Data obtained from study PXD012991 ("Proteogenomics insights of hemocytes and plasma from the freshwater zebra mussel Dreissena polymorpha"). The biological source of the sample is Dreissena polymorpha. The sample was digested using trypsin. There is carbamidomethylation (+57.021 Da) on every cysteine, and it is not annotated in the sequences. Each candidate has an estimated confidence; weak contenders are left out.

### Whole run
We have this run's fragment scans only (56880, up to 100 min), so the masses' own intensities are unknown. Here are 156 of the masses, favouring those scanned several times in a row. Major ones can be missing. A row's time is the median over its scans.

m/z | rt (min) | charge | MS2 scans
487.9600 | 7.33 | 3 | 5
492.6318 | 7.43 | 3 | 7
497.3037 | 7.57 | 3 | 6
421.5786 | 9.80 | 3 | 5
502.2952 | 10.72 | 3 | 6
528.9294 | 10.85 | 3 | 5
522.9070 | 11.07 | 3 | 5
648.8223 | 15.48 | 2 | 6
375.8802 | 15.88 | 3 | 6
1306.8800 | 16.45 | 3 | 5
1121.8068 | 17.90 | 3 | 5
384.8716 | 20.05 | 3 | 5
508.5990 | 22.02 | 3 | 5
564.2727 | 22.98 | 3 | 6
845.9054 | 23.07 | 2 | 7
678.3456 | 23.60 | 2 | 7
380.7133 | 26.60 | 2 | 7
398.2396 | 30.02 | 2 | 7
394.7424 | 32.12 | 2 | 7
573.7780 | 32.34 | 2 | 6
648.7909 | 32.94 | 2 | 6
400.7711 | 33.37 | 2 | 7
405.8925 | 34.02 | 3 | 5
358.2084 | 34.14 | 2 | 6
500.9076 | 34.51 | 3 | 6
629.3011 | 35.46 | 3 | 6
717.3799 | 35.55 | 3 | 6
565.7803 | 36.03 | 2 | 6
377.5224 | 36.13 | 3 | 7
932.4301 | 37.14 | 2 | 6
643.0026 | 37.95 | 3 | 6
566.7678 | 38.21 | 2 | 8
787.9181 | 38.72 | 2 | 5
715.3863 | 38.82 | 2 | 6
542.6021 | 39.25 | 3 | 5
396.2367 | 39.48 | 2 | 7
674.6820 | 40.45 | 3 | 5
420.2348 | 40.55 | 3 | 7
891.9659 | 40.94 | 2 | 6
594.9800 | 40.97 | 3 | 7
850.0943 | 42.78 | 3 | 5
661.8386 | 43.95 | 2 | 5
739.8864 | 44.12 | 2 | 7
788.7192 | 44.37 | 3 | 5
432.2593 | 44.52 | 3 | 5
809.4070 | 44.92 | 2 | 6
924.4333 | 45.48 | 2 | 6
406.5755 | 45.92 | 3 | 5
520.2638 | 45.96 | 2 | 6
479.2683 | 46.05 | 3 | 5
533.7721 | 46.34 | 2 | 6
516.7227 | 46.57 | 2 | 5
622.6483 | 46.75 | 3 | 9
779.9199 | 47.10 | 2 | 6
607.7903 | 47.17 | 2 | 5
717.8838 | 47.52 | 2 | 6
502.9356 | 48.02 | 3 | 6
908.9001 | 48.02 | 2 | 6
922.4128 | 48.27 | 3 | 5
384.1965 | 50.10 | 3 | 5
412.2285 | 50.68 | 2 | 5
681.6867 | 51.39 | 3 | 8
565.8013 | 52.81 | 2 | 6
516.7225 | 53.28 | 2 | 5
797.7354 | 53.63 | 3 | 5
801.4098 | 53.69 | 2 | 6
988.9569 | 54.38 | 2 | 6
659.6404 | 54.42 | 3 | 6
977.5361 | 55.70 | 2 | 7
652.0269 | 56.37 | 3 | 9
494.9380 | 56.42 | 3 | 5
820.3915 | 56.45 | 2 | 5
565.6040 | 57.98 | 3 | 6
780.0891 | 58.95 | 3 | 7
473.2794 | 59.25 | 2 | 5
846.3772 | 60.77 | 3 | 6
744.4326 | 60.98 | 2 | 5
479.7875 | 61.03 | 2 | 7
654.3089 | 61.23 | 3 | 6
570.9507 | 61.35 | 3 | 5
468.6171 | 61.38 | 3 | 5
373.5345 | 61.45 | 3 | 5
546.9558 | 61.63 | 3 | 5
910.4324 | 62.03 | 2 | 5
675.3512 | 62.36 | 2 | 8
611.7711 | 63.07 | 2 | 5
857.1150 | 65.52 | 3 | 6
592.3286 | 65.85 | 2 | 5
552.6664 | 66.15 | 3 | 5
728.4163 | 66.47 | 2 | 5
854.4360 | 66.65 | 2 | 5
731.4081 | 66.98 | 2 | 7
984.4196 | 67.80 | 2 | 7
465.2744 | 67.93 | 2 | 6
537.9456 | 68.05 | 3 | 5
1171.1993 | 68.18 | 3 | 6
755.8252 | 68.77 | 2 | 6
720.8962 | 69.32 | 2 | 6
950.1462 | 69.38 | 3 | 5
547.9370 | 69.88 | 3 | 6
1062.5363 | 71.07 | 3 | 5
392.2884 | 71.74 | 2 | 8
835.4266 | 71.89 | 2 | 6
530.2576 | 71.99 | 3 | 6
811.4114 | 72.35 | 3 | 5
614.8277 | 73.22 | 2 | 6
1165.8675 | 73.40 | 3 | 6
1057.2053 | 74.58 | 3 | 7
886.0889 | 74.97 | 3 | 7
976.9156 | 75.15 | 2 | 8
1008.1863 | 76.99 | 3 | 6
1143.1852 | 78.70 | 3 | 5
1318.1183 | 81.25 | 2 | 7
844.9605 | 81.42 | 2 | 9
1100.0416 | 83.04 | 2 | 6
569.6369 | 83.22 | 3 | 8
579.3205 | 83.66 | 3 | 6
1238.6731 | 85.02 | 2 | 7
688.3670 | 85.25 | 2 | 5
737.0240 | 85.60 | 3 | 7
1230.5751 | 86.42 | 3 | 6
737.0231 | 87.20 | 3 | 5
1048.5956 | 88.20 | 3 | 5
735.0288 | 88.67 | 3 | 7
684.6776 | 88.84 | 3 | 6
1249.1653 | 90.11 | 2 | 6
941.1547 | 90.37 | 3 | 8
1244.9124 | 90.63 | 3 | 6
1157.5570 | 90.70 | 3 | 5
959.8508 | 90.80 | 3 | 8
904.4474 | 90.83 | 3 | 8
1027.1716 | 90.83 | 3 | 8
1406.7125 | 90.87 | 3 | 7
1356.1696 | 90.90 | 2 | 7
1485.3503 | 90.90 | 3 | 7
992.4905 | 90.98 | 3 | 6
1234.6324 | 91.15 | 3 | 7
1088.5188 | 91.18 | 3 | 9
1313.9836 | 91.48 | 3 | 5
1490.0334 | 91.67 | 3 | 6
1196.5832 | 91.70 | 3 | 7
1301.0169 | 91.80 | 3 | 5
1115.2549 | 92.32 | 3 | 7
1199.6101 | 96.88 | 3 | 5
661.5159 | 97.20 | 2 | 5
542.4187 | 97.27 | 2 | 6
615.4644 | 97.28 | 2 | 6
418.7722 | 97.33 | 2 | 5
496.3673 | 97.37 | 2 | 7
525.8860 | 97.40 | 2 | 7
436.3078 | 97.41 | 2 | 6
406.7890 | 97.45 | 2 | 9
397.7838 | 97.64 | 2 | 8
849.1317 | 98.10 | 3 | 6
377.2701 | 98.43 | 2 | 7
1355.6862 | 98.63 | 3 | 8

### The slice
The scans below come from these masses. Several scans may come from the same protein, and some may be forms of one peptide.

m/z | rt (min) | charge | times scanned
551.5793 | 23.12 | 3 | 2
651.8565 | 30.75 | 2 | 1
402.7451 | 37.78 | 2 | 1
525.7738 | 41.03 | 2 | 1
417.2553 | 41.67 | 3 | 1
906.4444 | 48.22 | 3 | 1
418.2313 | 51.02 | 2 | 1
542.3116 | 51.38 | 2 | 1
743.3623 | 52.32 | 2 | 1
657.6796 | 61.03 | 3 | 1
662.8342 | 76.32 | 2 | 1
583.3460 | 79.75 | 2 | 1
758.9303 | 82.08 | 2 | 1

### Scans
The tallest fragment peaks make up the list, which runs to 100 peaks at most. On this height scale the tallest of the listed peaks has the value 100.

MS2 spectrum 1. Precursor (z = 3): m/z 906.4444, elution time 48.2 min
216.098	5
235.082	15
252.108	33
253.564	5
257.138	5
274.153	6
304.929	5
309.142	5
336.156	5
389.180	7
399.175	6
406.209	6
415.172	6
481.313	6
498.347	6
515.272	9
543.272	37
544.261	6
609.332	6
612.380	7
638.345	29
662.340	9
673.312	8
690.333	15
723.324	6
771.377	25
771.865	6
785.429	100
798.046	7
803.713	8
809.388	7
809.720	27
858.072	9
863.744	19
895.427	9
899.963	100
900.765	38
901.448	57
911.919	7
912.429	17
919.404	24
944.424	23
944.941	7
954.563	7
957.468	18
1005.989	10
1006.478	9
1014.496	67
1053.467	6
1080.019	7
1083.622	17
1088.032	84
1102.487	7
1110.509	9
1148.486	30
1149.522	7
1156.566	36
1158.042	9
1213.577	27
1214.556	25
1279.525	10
Identified fragments:
y4: 498.347
y5: 612.380
y8: 954.563
y9: 1083.622
y13^2+: 785.429
y16^2+: 899.963
y17^2+: 957.468
y18^2+: 1014.496
y19^2+: 1088.032
y20^2+: 1156.566
y20^3+: 771.377
y21^2+: 1213.577
y21^3+: 809.388
y22^3+: 863.744
b3: 406.209
b4: 543.272
b5: 690.333
b7: 919.404
b10: 1148.486
b18^2+: 1053.467
b19^2+: 1110.509
y4-NH3: 481.313
y18-NH3^2+: 1005.989
b2-H2O: 274.153
b3-NH3: 389.180
b5-NH3: 673.312
a4: 515.272
a5: 662.340
precursor-NH3^3+: 900.765
internal NH: 252.108
internal NHF: 399.175
internal YNH: 415.172
Likeliest peptide: KYNHFNDGGDCGLRETQINPLLR (very strong)
Protein: Large ribosomal subunit protein uL30 (DPMN_069956, A0A9D3Z553)

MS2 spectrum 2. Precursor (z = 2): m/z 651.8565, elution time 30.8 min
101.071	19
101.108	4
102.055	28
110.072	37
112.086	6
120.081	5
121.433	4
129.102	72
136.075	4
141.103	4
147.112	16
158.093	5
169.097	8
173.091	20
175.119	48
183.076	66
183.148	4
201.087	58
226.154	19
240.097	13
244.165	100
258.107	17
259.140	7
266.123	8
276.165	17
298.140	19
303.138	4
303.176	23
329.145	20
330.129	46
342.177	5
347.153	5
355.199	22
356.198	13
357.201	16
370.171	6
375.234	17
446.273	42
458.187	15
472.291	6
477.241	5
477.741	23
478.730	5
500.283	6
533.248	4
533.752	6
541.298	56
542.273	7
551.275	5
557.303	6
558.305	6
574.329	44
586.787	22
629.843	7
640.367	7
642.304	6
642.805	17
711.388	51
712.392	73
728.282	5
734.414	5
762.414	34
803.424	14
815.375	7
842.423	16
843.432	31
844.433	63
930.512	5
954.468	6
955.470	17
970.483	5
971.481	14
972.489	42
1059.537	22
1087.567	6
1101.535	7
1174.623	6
Identified fragments:
y1: 147.112
y2: 244.165
y5: 541.298
y6: 640.367
y7: 803.424
y10: 1087.567
y11: 1174.623
b5: 500.283
b7: 762.414
b9: 930.512
b10: 1059.537
y1-H2O: 129.102
y2-H2O: 226.154
y3-H2O: 355.199
b4-NH3: 370.171
a1: 101.108
a5: 472.291
internal PAE: 298.140
immonium E: 102.055
immonium Y: 136.075
Likeliest peptide: KSGNIYVPAEPK (very strong)
Protein: Large ribosomal subunit protein uL30 (DPMN_069956, A0A9D3Z553)

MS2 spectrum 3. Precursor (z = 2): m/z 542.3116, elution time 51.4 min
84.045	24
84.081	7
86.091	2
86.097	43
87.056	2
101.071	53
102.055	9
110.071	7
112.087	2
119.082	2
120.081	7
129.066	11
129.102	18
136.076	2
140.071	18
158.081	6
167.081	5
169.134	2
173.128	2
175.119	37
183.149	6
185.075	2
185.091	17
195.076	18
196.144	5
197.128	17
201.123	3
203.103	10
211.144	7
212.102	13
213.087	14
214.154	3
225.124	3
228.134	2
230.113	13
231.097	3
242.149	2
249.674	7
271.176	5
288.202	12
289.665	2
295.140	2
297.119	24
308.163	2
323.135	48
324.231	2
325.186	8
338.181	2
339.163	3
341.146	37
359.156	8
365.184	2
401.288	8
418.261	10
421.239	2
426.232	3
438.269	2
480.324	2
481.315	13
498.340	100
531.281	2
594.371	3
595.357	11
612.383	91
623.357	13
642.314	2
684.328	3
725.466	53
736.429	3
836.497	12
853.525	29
Identified fragments:
y1: 175.119
y2: 288.202
y3: 401.288
y4: 498.340
y4^2+: 249.674
y5: 612.383
y6: 725.466
y7: 853.525
b2: 231.097
b3: 359.156
y2-NH3: 271.176
y4-NH3: 481.315
y5-NH3: 595.357
y7-NH3: 836.497
b2-H2O: 213.087
b3-H2O: 341.146
a1: 102.055
a2: 203.103
internal PL-CO: 183.149
internal PL: 211.144
internal NP: 212.102
internal QI-CO: 214.154
internal IN: 228.134
internal TQ: 230.113
internal QI: 242.149
internal INP: 325.186
internal INPL: 438.269
immonium E-H2O: 84.045
immonium L/I: 86.097
immonium N: 87.056
immonium Q: 101.071
immonium R-NH3: 112.087
Likeliest peptide: ETQINPLLR (very strong)
Protein: Large ribosomal subunit protein uL30 (DPMN_069956, A0A9D3Z553)

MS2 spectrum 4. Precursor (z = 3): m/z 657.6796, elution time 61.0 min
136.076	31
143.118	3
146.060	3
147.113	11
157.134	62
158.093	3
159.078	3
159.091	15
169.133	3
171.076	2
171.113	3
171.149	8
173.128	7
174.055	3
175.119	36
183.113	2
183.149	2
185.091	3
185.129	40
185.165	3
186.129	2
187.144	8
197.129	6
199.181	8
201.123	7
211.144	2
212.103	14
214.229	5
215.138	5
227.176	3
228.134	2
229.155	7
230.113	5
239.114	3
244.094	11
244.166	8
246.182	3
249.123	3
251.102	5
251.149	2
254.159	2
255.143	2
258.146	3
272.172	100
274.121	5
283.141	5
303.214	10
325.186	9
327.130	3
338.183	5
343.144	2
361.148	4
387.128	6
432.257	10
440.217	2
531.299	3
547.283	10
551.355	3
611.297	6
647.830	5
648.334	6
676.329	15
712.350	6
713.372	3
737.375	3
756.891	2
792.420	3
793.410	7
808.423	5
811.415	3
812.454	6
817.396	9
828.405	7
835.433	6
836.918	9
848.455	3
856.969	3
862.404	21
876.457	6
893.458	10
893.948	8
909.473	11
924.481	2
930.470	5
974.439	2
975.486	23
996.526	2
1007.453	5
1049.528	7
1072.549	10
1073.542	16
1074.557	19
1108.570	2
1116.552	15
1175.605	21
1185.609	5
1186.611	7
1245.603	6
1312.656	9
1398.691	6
Identified fragments:
y1: 175.119
y2: 303.214
y3: 432.257
y4: 547.283
y5: 676.329
y6: 862.404
y7: 975.486
y8: 1074.557
y9: 1175.605
y10: 1312.656
y11^2+: 713.372
y12^2+: 756.891
y13^2+: 836.918
y14^2+: 893.458
b2: 185.129
y1-NH3: 158.093
y10-H2O^2+: 647.830
y13-NH3^2+: 828.405
a2: 157.134
internal SLH: 338.183
immonium W: 159.091
y10-H2O^2+ isotope: 648.334
Likeliest peptide: ALLCSLHTVLWEDEKR at M+1 (very strong)
Protein: Cyclin-G-associated kinase (DPMN_056752, A0A9D4CT46)

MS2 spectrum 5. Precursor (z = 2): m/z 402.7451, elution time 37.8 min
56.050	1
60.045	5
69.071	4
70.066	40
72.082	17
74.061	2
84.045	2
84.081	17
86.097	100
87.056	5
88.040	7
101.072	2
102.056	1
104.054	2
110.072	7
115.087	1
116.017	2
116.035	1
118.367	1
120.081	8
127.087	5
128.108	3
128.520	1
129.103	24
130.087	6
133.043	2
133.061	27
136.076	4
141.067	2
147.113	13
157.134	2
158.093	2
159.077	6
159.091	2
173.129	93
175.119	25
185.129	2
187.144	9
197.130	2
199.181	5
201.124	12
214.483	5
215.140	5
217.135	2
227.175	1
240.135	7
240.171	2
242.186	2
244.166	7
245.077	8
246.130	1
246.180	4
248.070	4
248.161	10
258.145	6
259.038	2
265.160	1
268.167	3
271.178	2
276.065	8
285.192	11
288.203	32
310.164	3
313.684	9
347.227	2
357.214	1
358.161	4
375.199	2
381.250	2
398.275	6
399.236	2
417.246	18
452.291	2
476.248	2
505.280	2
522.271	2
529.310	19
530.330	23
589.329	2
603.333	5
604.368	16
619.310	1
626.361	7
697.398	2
Identified fragments:
y1: 147.113
y2: 248.161
y3: 347.227
y6: 604.368
b2: 201.124
b3: 258.145
y1-H2O: 129.103
y1-NH3: 130.087
b3-H2O: 240.135
a1: 60.045
a2: 173.129
internal GSLV: 357.214
immonium V: 72.082
immonium T: 74.061
immonium K-NH3: 84.081
immonium L/I: 86.097
Likeliest peptide: SLGSLVTK (very weak)
Protein: Nuclear pore complex protein Nup98-Nup96 (DPMN_116214, A0A9D4KNB4), if the peptide is right

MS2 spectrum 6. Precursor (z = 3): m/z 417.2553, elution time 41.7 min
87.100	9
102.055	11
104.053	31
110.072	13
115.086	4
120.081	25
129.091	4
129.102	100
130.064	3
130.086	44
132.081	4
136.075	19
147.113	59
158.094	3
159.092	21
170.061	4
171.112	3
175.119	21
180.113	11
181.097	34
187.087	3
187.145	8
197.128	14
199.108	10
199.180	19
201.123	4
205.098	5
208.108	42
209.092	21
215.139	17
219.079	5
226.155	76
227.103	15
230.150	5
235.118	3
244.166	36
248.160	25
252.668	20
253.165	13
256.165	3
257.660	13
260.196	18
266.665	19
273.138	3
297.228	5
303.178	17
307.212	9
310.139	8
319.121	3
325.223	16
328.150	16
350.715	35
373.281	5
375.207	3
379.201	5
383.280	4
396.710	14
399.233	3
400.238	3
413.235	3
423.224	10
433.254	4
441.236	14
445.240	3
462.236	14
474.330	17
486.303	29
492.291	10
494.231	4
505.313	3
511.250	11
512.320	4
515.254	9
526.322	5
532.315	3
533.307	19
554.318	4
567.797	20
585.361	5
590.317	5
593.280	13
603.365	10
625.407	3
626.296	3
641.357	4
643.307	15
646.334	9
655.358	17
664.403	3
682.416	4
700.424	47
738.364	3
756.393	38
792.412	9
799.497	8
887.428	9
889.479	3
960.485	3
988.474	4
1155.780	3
Identified fragments:
y1: 147.113
y2: 260.196
y3: 373.281
y3^2+: 187.145
y4: 474.330
y5: 603.365
y6: 700.424
y6^2+: 350.715
y7: 799.497
y1-H2O: 129.102
y1-NH3: 130.086
y5-H2O: 585.361
y6-H2O: 682.416
b2-H2O: 208.108
b2-NH3: 209.092
b4-H2O: 433.254
b5-NH3: 533.307
b5-H2O^2+: 266.665
internal PET-H2O: 310.139
internal PKV: 325.223
internal PET: 328.150
internal PETL: 441.236
internal PETLL: 554.318
immonium E: 102.055
Likeliest peptide: QPPKVPETLLK (very strong)
Protein: Large ribosomal subunit protein uL30 (DPMN_069956, A0A9D3Z553)

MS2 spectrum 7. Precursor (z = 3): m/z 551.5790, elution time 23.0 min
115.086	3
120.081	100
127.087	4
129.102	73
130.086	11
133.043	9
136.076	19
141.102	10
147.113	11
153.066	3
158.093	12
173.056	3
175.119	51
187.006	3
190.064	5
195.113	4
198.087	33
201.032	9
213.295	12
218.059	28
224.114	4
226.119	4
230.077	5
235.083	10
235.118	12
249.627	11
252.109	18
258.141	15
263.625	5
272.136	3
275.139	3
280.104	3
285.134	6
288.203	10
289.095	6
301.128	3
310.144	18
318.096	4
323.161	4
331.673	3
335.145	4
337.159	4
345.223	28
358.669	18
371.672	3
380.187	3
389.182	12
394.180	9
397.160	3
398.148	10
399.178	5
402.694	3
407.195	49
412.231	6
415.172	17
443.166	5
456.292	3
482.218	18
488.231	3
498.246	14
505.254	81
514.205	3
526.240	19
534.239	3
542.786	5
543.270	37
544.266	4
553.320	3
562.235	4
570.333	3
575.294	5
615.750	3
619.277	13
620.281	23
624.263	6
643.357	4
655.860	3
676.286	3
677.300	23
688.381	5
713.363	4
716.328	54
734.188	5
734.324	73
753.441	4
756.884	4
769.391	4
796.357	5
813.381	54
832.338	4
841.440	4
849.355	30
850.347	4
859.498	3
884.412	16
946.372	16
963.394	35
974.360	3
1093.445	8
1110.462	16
Identified fragments:
y1: 175.119
y2: 288.203
y3: 345.223
y4: 505.254
y5: 620.281
y6: 677.300
y7: 734.324
y8: 849.355
y9: 963.394
y10: 1110.462
y11^2+: 624.263
b4: 543.270
b4^2+: 272.136
b6^2+: 402.694
y1-NH3: 158.093
y4-NH3: 488.231
y9-NH3: 946.372
y10-NH3: 1093.445
y11-NH3^2+: 615.750
b2-NH3: 275.139
b3-NH3: 389.182
b4-NH3: 526.240
b4-NH3^2+: 263.625
b5-NH3^2+: 337.159
b6-NH3^2+: 394.180
internal DG: 173.056
internal CG-CO: 190.064
internal CG: 218.059
internal NH-CO: 224.114
internal ND: 230.077
internal NH: 252.109
internal HF: 285.134
internal NHF: 399.178
internal YNH: 415.172
internal HFND: 514.205
immonium F: 120.081
immonium C(cam): 133.043
immonium Y: 136.076
Likeliest peptide: KYNHFNDGGDCGLR (very strong)
Protein: Large ribosomal subunit protein uL30 (DPMN_069956, A0A9D3Z553)

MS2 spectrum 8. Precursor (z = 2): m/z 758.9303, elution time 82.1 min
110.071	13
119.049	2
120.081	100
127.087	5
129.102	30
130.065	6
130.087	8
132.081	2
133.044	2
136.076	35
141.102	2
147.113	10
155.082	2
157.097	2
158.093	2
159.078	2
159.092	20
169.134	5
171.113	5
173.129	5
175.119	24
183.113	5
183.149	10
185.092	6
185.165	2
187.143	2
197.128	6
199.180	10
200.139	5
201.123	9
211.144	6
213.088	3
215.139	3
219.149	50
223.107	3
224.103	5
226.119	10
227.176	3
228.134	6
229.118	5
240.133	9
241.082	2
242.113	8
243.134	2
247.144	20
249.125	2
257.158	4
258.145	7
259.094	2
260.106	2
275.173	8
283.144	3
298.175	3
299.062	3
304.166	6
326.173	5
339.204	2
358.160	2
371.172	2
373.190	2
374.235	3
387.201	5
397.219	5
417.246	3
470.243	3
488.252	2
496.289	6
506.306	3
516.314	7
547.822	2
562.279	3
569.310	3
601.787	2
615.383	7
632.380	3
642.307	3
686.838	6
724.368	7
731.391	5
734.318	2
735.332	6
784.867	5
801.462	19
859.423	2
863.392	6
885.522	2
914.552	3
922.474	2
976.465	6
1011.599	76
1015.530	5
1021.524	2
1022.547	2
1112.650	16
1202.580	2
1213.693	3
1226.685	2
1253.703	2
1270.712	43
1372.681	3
Identified fragments:
y1: 175.119
y3: 417.246
y4: 516.314
y5: 615.383
y6: 801.462
y7: 914.552
y8: 1011.599
y8^2+: 506.306
y9: 1112.650
y11: 1270.712
b2: 247.144
b3: 304.166
b11: 1213.693
y1-NH3: 158.093
y9-H2O^2+: 547.822
b4-H2O: 387.201
b5-H2O: 488.252
a2: 219.149
internal VG-CO: 129.102
internal VG: 157.097
internal GT: 159.078
internal PI-CO: 183.149
internal PI: 211.144
internal LE-CO: 215.139
internal VGT-H2O: 240.133
internal LE: 243.134
internal VGT: 258.145
internal PIWV: 496.289
immonium F: 120.081
immonium W: 159.092
Likeliest peptide: FVGTTPIWVVLER (very strong)
Protein: PH domain-containing protein (DPMN_021000, A0A9D4SAQ1)

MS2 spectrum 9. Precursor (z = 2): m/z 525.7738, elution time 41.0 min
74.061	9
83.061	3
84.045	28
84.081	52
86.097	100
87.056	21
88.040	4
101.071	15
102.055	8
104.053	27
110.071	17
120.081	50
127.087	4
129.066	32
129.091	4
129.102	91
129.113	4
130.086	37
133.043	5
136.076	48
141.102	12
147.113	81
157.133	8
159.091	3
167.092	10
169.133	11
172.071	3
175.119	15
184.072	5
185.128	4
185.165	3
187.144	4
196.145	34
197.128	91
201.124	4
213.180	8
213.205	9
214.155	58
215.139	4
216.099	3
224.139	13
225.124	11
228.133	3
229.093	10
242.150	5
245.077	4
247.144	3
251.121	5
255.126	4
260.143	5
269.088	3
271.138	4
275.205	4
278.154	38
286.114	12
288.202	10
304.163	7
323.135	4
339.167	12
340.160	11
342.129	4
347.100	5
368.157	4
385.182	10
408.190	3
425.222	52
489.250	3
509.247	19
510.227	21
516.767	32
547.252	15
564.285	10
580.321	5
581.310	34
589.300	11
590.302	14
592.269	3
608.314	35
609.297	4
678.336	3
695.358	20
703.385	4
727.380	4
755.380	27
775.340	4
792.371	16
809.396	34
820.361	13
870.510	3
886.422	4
Identified fragments:
y1: 147.113
y2: 278.154
y3: 425.222
y5: 581.310
y6: 695.358
y7: 809.396
b2: 242.150
y1-H2O: 129.102
y1-NH3: 130.086
y2-H2O: 260.143
y5-NH3: 564.285
y6-NH3: 678.336
y7-NH3: 792.371
b2-H2O: 224.139
b2-NH3: 225.124
b3-NH3: 339.167
b5-H2O: 509.247
b5-NH3: 510.227
b6-H2O: 608.314
b6-NH3: 609.297
b7-H2O: 755.380
b8-H2O: 886.422
a1: 101.071
a2: 214.155
precursor-H2O^2+: 516.767
internal NG: 172.071
internal IN: 228.133
internal NN: 229.093
internal VF: 247.144
internal NGV: 271.138
internal NNG: 286.114
internal NNGV: 385.182
immonium Q-NH3: 84.045
immonium K-NH3: 84.081
immonium L/I: 86.097
immonium N: 87.056
immonium M: 104.053
immonium F: 120.081
Likeliest peptide: QINNGVFMK (very strong)
Protein: Large ribosomal subunit protein uL30 (DPMN_069956, A0A9D3Z553)

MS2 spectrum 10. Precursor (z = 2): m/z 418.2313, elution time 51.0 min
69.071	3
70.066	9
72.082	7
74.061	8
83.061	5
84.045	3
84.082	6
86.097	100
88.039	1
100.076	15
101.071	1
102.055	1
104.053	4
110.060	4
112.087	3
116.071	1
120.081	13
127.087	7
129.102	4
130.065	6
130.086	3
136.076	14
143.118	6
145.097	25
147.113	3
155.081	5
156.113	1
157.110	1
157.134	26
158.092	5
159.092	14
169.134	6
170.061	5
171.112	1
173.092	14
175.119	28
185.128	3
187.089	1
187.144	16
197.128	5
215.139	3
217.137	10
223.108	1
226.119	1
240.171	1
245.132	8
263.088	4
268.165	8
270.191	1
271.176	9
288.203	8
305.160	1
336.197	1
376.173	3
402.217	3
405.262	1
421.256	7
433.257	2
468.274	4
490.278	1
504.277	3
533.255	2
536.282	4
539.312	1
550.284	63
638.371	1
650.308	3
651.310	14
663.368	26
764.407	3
Identified fragments:
y1: 175.119
y2: 288.203
y4: 550.284
y5: 663.368
b2: 173.092
y1-H2O: 157.110
y1-NH3: 158.092
y2-H2O: 270.191
y2-NH3: 271.176
y3-NH3: 402.217
y4-NH3: 533.255
b2-H2O: 155.081
b3-H2O: 268.165
a2: 145.097
internal TI-CO: 187.144
internal TI-H2O: 197.128
internal TI: 215.139
internal IM-CO: 217.137
internal IM: 245.132
internal MM: 263.088
internal IMM: 376.173
immonium T: 74.061
immonium L/I: 86.097
immonium M: 104.053
immonium R-NH3: 112.087
Likeliest peptide: ATIMMLR (very strong)
Protein: Large ribosomal subunit protein uL30 (DPMN_069956, A0A9D3Z553)

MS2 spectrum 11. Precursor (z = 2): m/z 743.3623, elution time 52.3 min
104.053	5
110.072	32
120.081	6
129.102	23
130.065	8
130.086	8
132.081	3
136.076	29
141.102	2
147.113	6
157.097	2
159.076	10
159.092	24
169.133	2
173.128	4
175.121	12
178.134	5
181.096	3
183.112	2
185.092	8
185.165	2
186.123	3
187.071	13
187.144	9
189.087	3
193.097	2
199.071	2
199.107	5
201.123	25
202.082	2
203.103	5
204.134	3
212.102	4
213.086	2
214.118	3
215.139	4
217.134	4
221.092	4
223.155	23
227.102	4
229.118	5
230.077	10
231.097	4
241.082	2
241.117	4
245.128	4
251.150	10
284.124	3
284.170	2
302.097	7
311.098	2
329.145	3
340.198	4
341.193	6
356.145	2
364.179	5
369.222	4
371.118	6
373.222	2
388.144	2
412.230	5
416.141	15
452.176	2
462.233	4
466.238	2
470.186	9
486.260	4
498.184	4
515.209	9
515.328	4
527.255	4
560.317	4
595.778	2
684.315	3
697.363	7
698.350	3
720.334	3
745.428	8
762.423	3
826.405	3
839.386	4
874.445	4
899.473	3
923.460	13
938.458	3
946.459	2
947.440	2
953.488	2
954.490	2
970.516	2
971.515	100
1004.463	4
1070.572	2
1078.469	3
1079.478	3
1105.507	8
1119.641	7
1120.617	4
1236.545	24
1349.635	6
Identified fragments:
y1: 175.121
y4: 515.328
y6: 745.428
y8: 971.515
y8^2+: 486.260
y9: 1070.572
b2: 187.071
b3: 302.097
b4: 416.141
b5: 515.209
y8-NH3: 954.490
b5-NH3: 498.184
a2: 159.076
a4: 388.144
internal DNV: 329.145
internal PETENI: 684.315
Likeliest peptide: DADNVPETENIIR (very strong)
Protein: Nuclear pore complex protein Nup98-Nup96 (DPMN_116214, A0A9D4KNB4)

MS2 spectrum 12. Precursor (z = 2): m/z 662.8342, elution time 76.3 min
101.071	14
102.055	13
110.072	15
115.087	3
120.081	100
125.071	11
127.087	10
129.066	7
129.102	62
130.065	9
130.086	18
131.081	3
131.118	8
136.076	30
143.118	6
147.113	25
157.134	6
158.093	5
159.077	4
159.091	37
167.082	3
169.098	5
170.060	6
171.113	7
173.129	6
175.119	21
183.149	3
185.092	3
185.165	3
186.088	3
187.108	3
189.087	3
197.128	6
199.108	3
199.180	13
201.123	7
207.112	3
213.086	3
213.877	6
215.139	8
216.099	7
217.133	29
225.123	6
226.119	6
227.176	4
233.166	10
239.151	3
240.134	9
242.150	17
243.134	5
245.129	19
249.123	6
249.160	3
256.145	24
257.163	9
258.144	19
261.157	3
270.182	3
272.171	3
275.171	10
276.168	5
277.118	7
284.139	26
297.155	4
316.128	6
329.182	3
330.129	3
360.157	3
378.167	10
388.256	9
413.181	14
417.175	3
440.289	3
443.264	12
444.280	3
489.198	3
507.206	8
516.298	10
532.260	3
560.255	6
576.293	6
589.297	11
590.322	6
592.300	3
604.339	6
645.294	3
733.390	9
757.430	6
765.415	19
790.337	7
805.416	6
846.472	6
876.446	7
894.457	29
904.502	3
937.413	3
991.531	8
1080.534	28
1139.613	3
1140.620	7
Identified fragments:
y1: 147.113
y2: 275.171
y3: 388.256
y6: 765.415
y7: 894.457
y8: 1080.534
y9^2+: 589.297
b2: 245.129
b4: 560.255
b7: 937.413
y1-H2O: 129.102
y1-NH3: 130.086
y2-NH3: 258.144
y7-H2O: 876.446
y8-NH3^2+: 532.260
a2: 217.133
internal ETF-H2O: 360.157
internal ETF: 378.167
internal PWE: 413.181
internal WET: 417.175
internal ETFE: 507.206
internal PWETFE: 790.337
immonium Q: 101.071
immonium E: 102.055
immonium F: 120.081
immonium W: 159.091
Likeliest peptide: FPWETFEIQK (very strong)
Protein: Cyclin-G-associated kinase (DPMN_056752, A0A9D4CT46)

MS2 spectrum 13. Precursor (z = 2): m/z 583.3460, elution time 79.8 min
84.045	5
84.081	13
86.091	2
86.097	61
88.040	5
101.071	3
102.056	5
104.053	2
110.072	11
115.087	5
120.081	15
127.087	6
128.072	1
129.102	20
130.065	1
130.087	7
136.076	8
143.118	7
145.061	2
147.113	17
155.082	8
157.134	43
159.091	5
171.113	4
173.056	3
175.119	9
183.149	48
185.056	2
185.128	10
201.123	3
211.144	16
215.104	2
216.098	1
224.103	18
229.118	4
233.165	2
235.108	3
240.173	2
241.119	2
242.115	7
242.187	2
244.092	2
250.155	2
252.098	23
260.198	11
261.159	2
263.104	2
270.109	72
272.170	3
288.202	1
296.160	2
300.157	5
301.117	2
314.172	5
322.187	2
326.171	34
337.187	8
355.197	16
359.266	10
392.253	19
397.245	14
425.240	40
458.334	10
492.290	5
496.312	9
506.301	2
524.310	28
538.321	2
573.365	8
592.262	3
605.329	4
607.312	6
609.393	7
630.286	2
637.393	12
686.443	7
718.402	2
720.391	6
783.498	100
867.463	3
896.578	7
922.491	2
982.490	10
Identified fragments:
y1: 147.113
y2: 260.198
y3: 359.266
y4: 458.334
y5: 573.365
y6: 686.443
y7: 783.498
y7^2+: 392.253
y8: 896.578
b2: 173.056
b3: 270.109
y1-H2O: 129.102
y1-NH3: 130.087
y2-H2O: 242.187
b3-H2O: 252.098
a1: 88.040
a2: 145.061
a3: 242.115
internal GP-CO: 127.087
internal GP: 155.082
internal PL-CO: 183.149
internal LD-CO: 201.123
internal PL: 211.144
internal DV: 215.104
internal LD: 229.118
internal DVV: 314.172
internal PLD: 326.171
internal PLDV: 425.240
internal PLDVV: 524.310
internal PLDVVL: 637.393
immonium K-NH3: 84.081
immonium L/I: 86.097
Likeliest peptide: DGPLPLDVVLK (very strong)
Protein: Cyclin-G-associated kinase (DPMN_056752, A0A9D4CT46)

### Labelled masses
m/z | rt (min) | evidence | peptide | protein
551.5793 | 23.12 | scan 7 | KYNHFNDGGDCGLR | Large ribosomal subunit protein uL30 (A0A9D3Z553)
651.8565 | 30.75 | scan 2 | KSGNIYVPAEPK | Large ribosomal subunit protein uL30 (A0A9D3Z553)
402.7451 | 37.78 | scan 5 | SLGSLVTK (only a guess) | Nuclear pore complex protein Nup98-Nup96 (A0A9D4KNB4), if the peptide is right
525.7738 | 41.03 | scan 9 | QINNGVFMK | Large ribosomal subunit protein uL30 (A0A9D3Z553)
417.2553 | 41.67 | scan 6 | QPPKVPETLLK | Large ribosomal subunit protein uL30 (A0A9D3Z553)
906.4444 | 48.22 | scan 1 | KYNHFNDGGDCGLRETQINPLLR | Large ribosomal subunit protein uL30 (A0A9D3Z553)
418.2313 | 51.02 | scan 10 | ATIMMLR | Large ribosomal subunit protein uL30 (A0A9D3Z553)
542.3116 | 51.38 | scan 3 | ETQINPLLR | Large ribosomal subunit protein uL30 (A0A9D3Z553)
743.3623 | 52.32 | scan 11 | DADNVPETENIIR | Nuclear pore complex protein Nup98-Nup96 (A0A9D4KNB4)
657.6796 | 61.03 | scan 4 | ALLCSLHTVLWEDEKR at M+1 | Cyclin-G-associated kinase (A0A9D4CT46)
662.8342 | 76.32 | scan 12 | FPWETFEIQK | Cyclin-G-associated kinase (A0A9D4CT46)
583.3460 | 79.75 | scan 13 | DGPLPLDVVLK | Cyclin-G-associated kinase (A0A9D4CT46)
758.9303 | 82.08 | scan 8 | FVGTTPIWVVLER | PH domain-containing protein (A0A9D4SAQ1)

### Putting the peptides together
- Scans 1, 2, 3, 6, 7, 9 and 10: 7 peptides of Large ribosomal subunit protein uL30 (DPMN_069956, A0A9D3Z553). These scans cover residues 6-16, 73-84, 112-120, 124-130 and 219-241 of its 244 residues.
- Scans 4, 12 and 13: 3 peptides of Cyclin-G-associated kinase (DPMN_056752, A0A9D4CT46). These scans cover residues 135-145, 708-717 and 1258-1273 of its 1336 residues.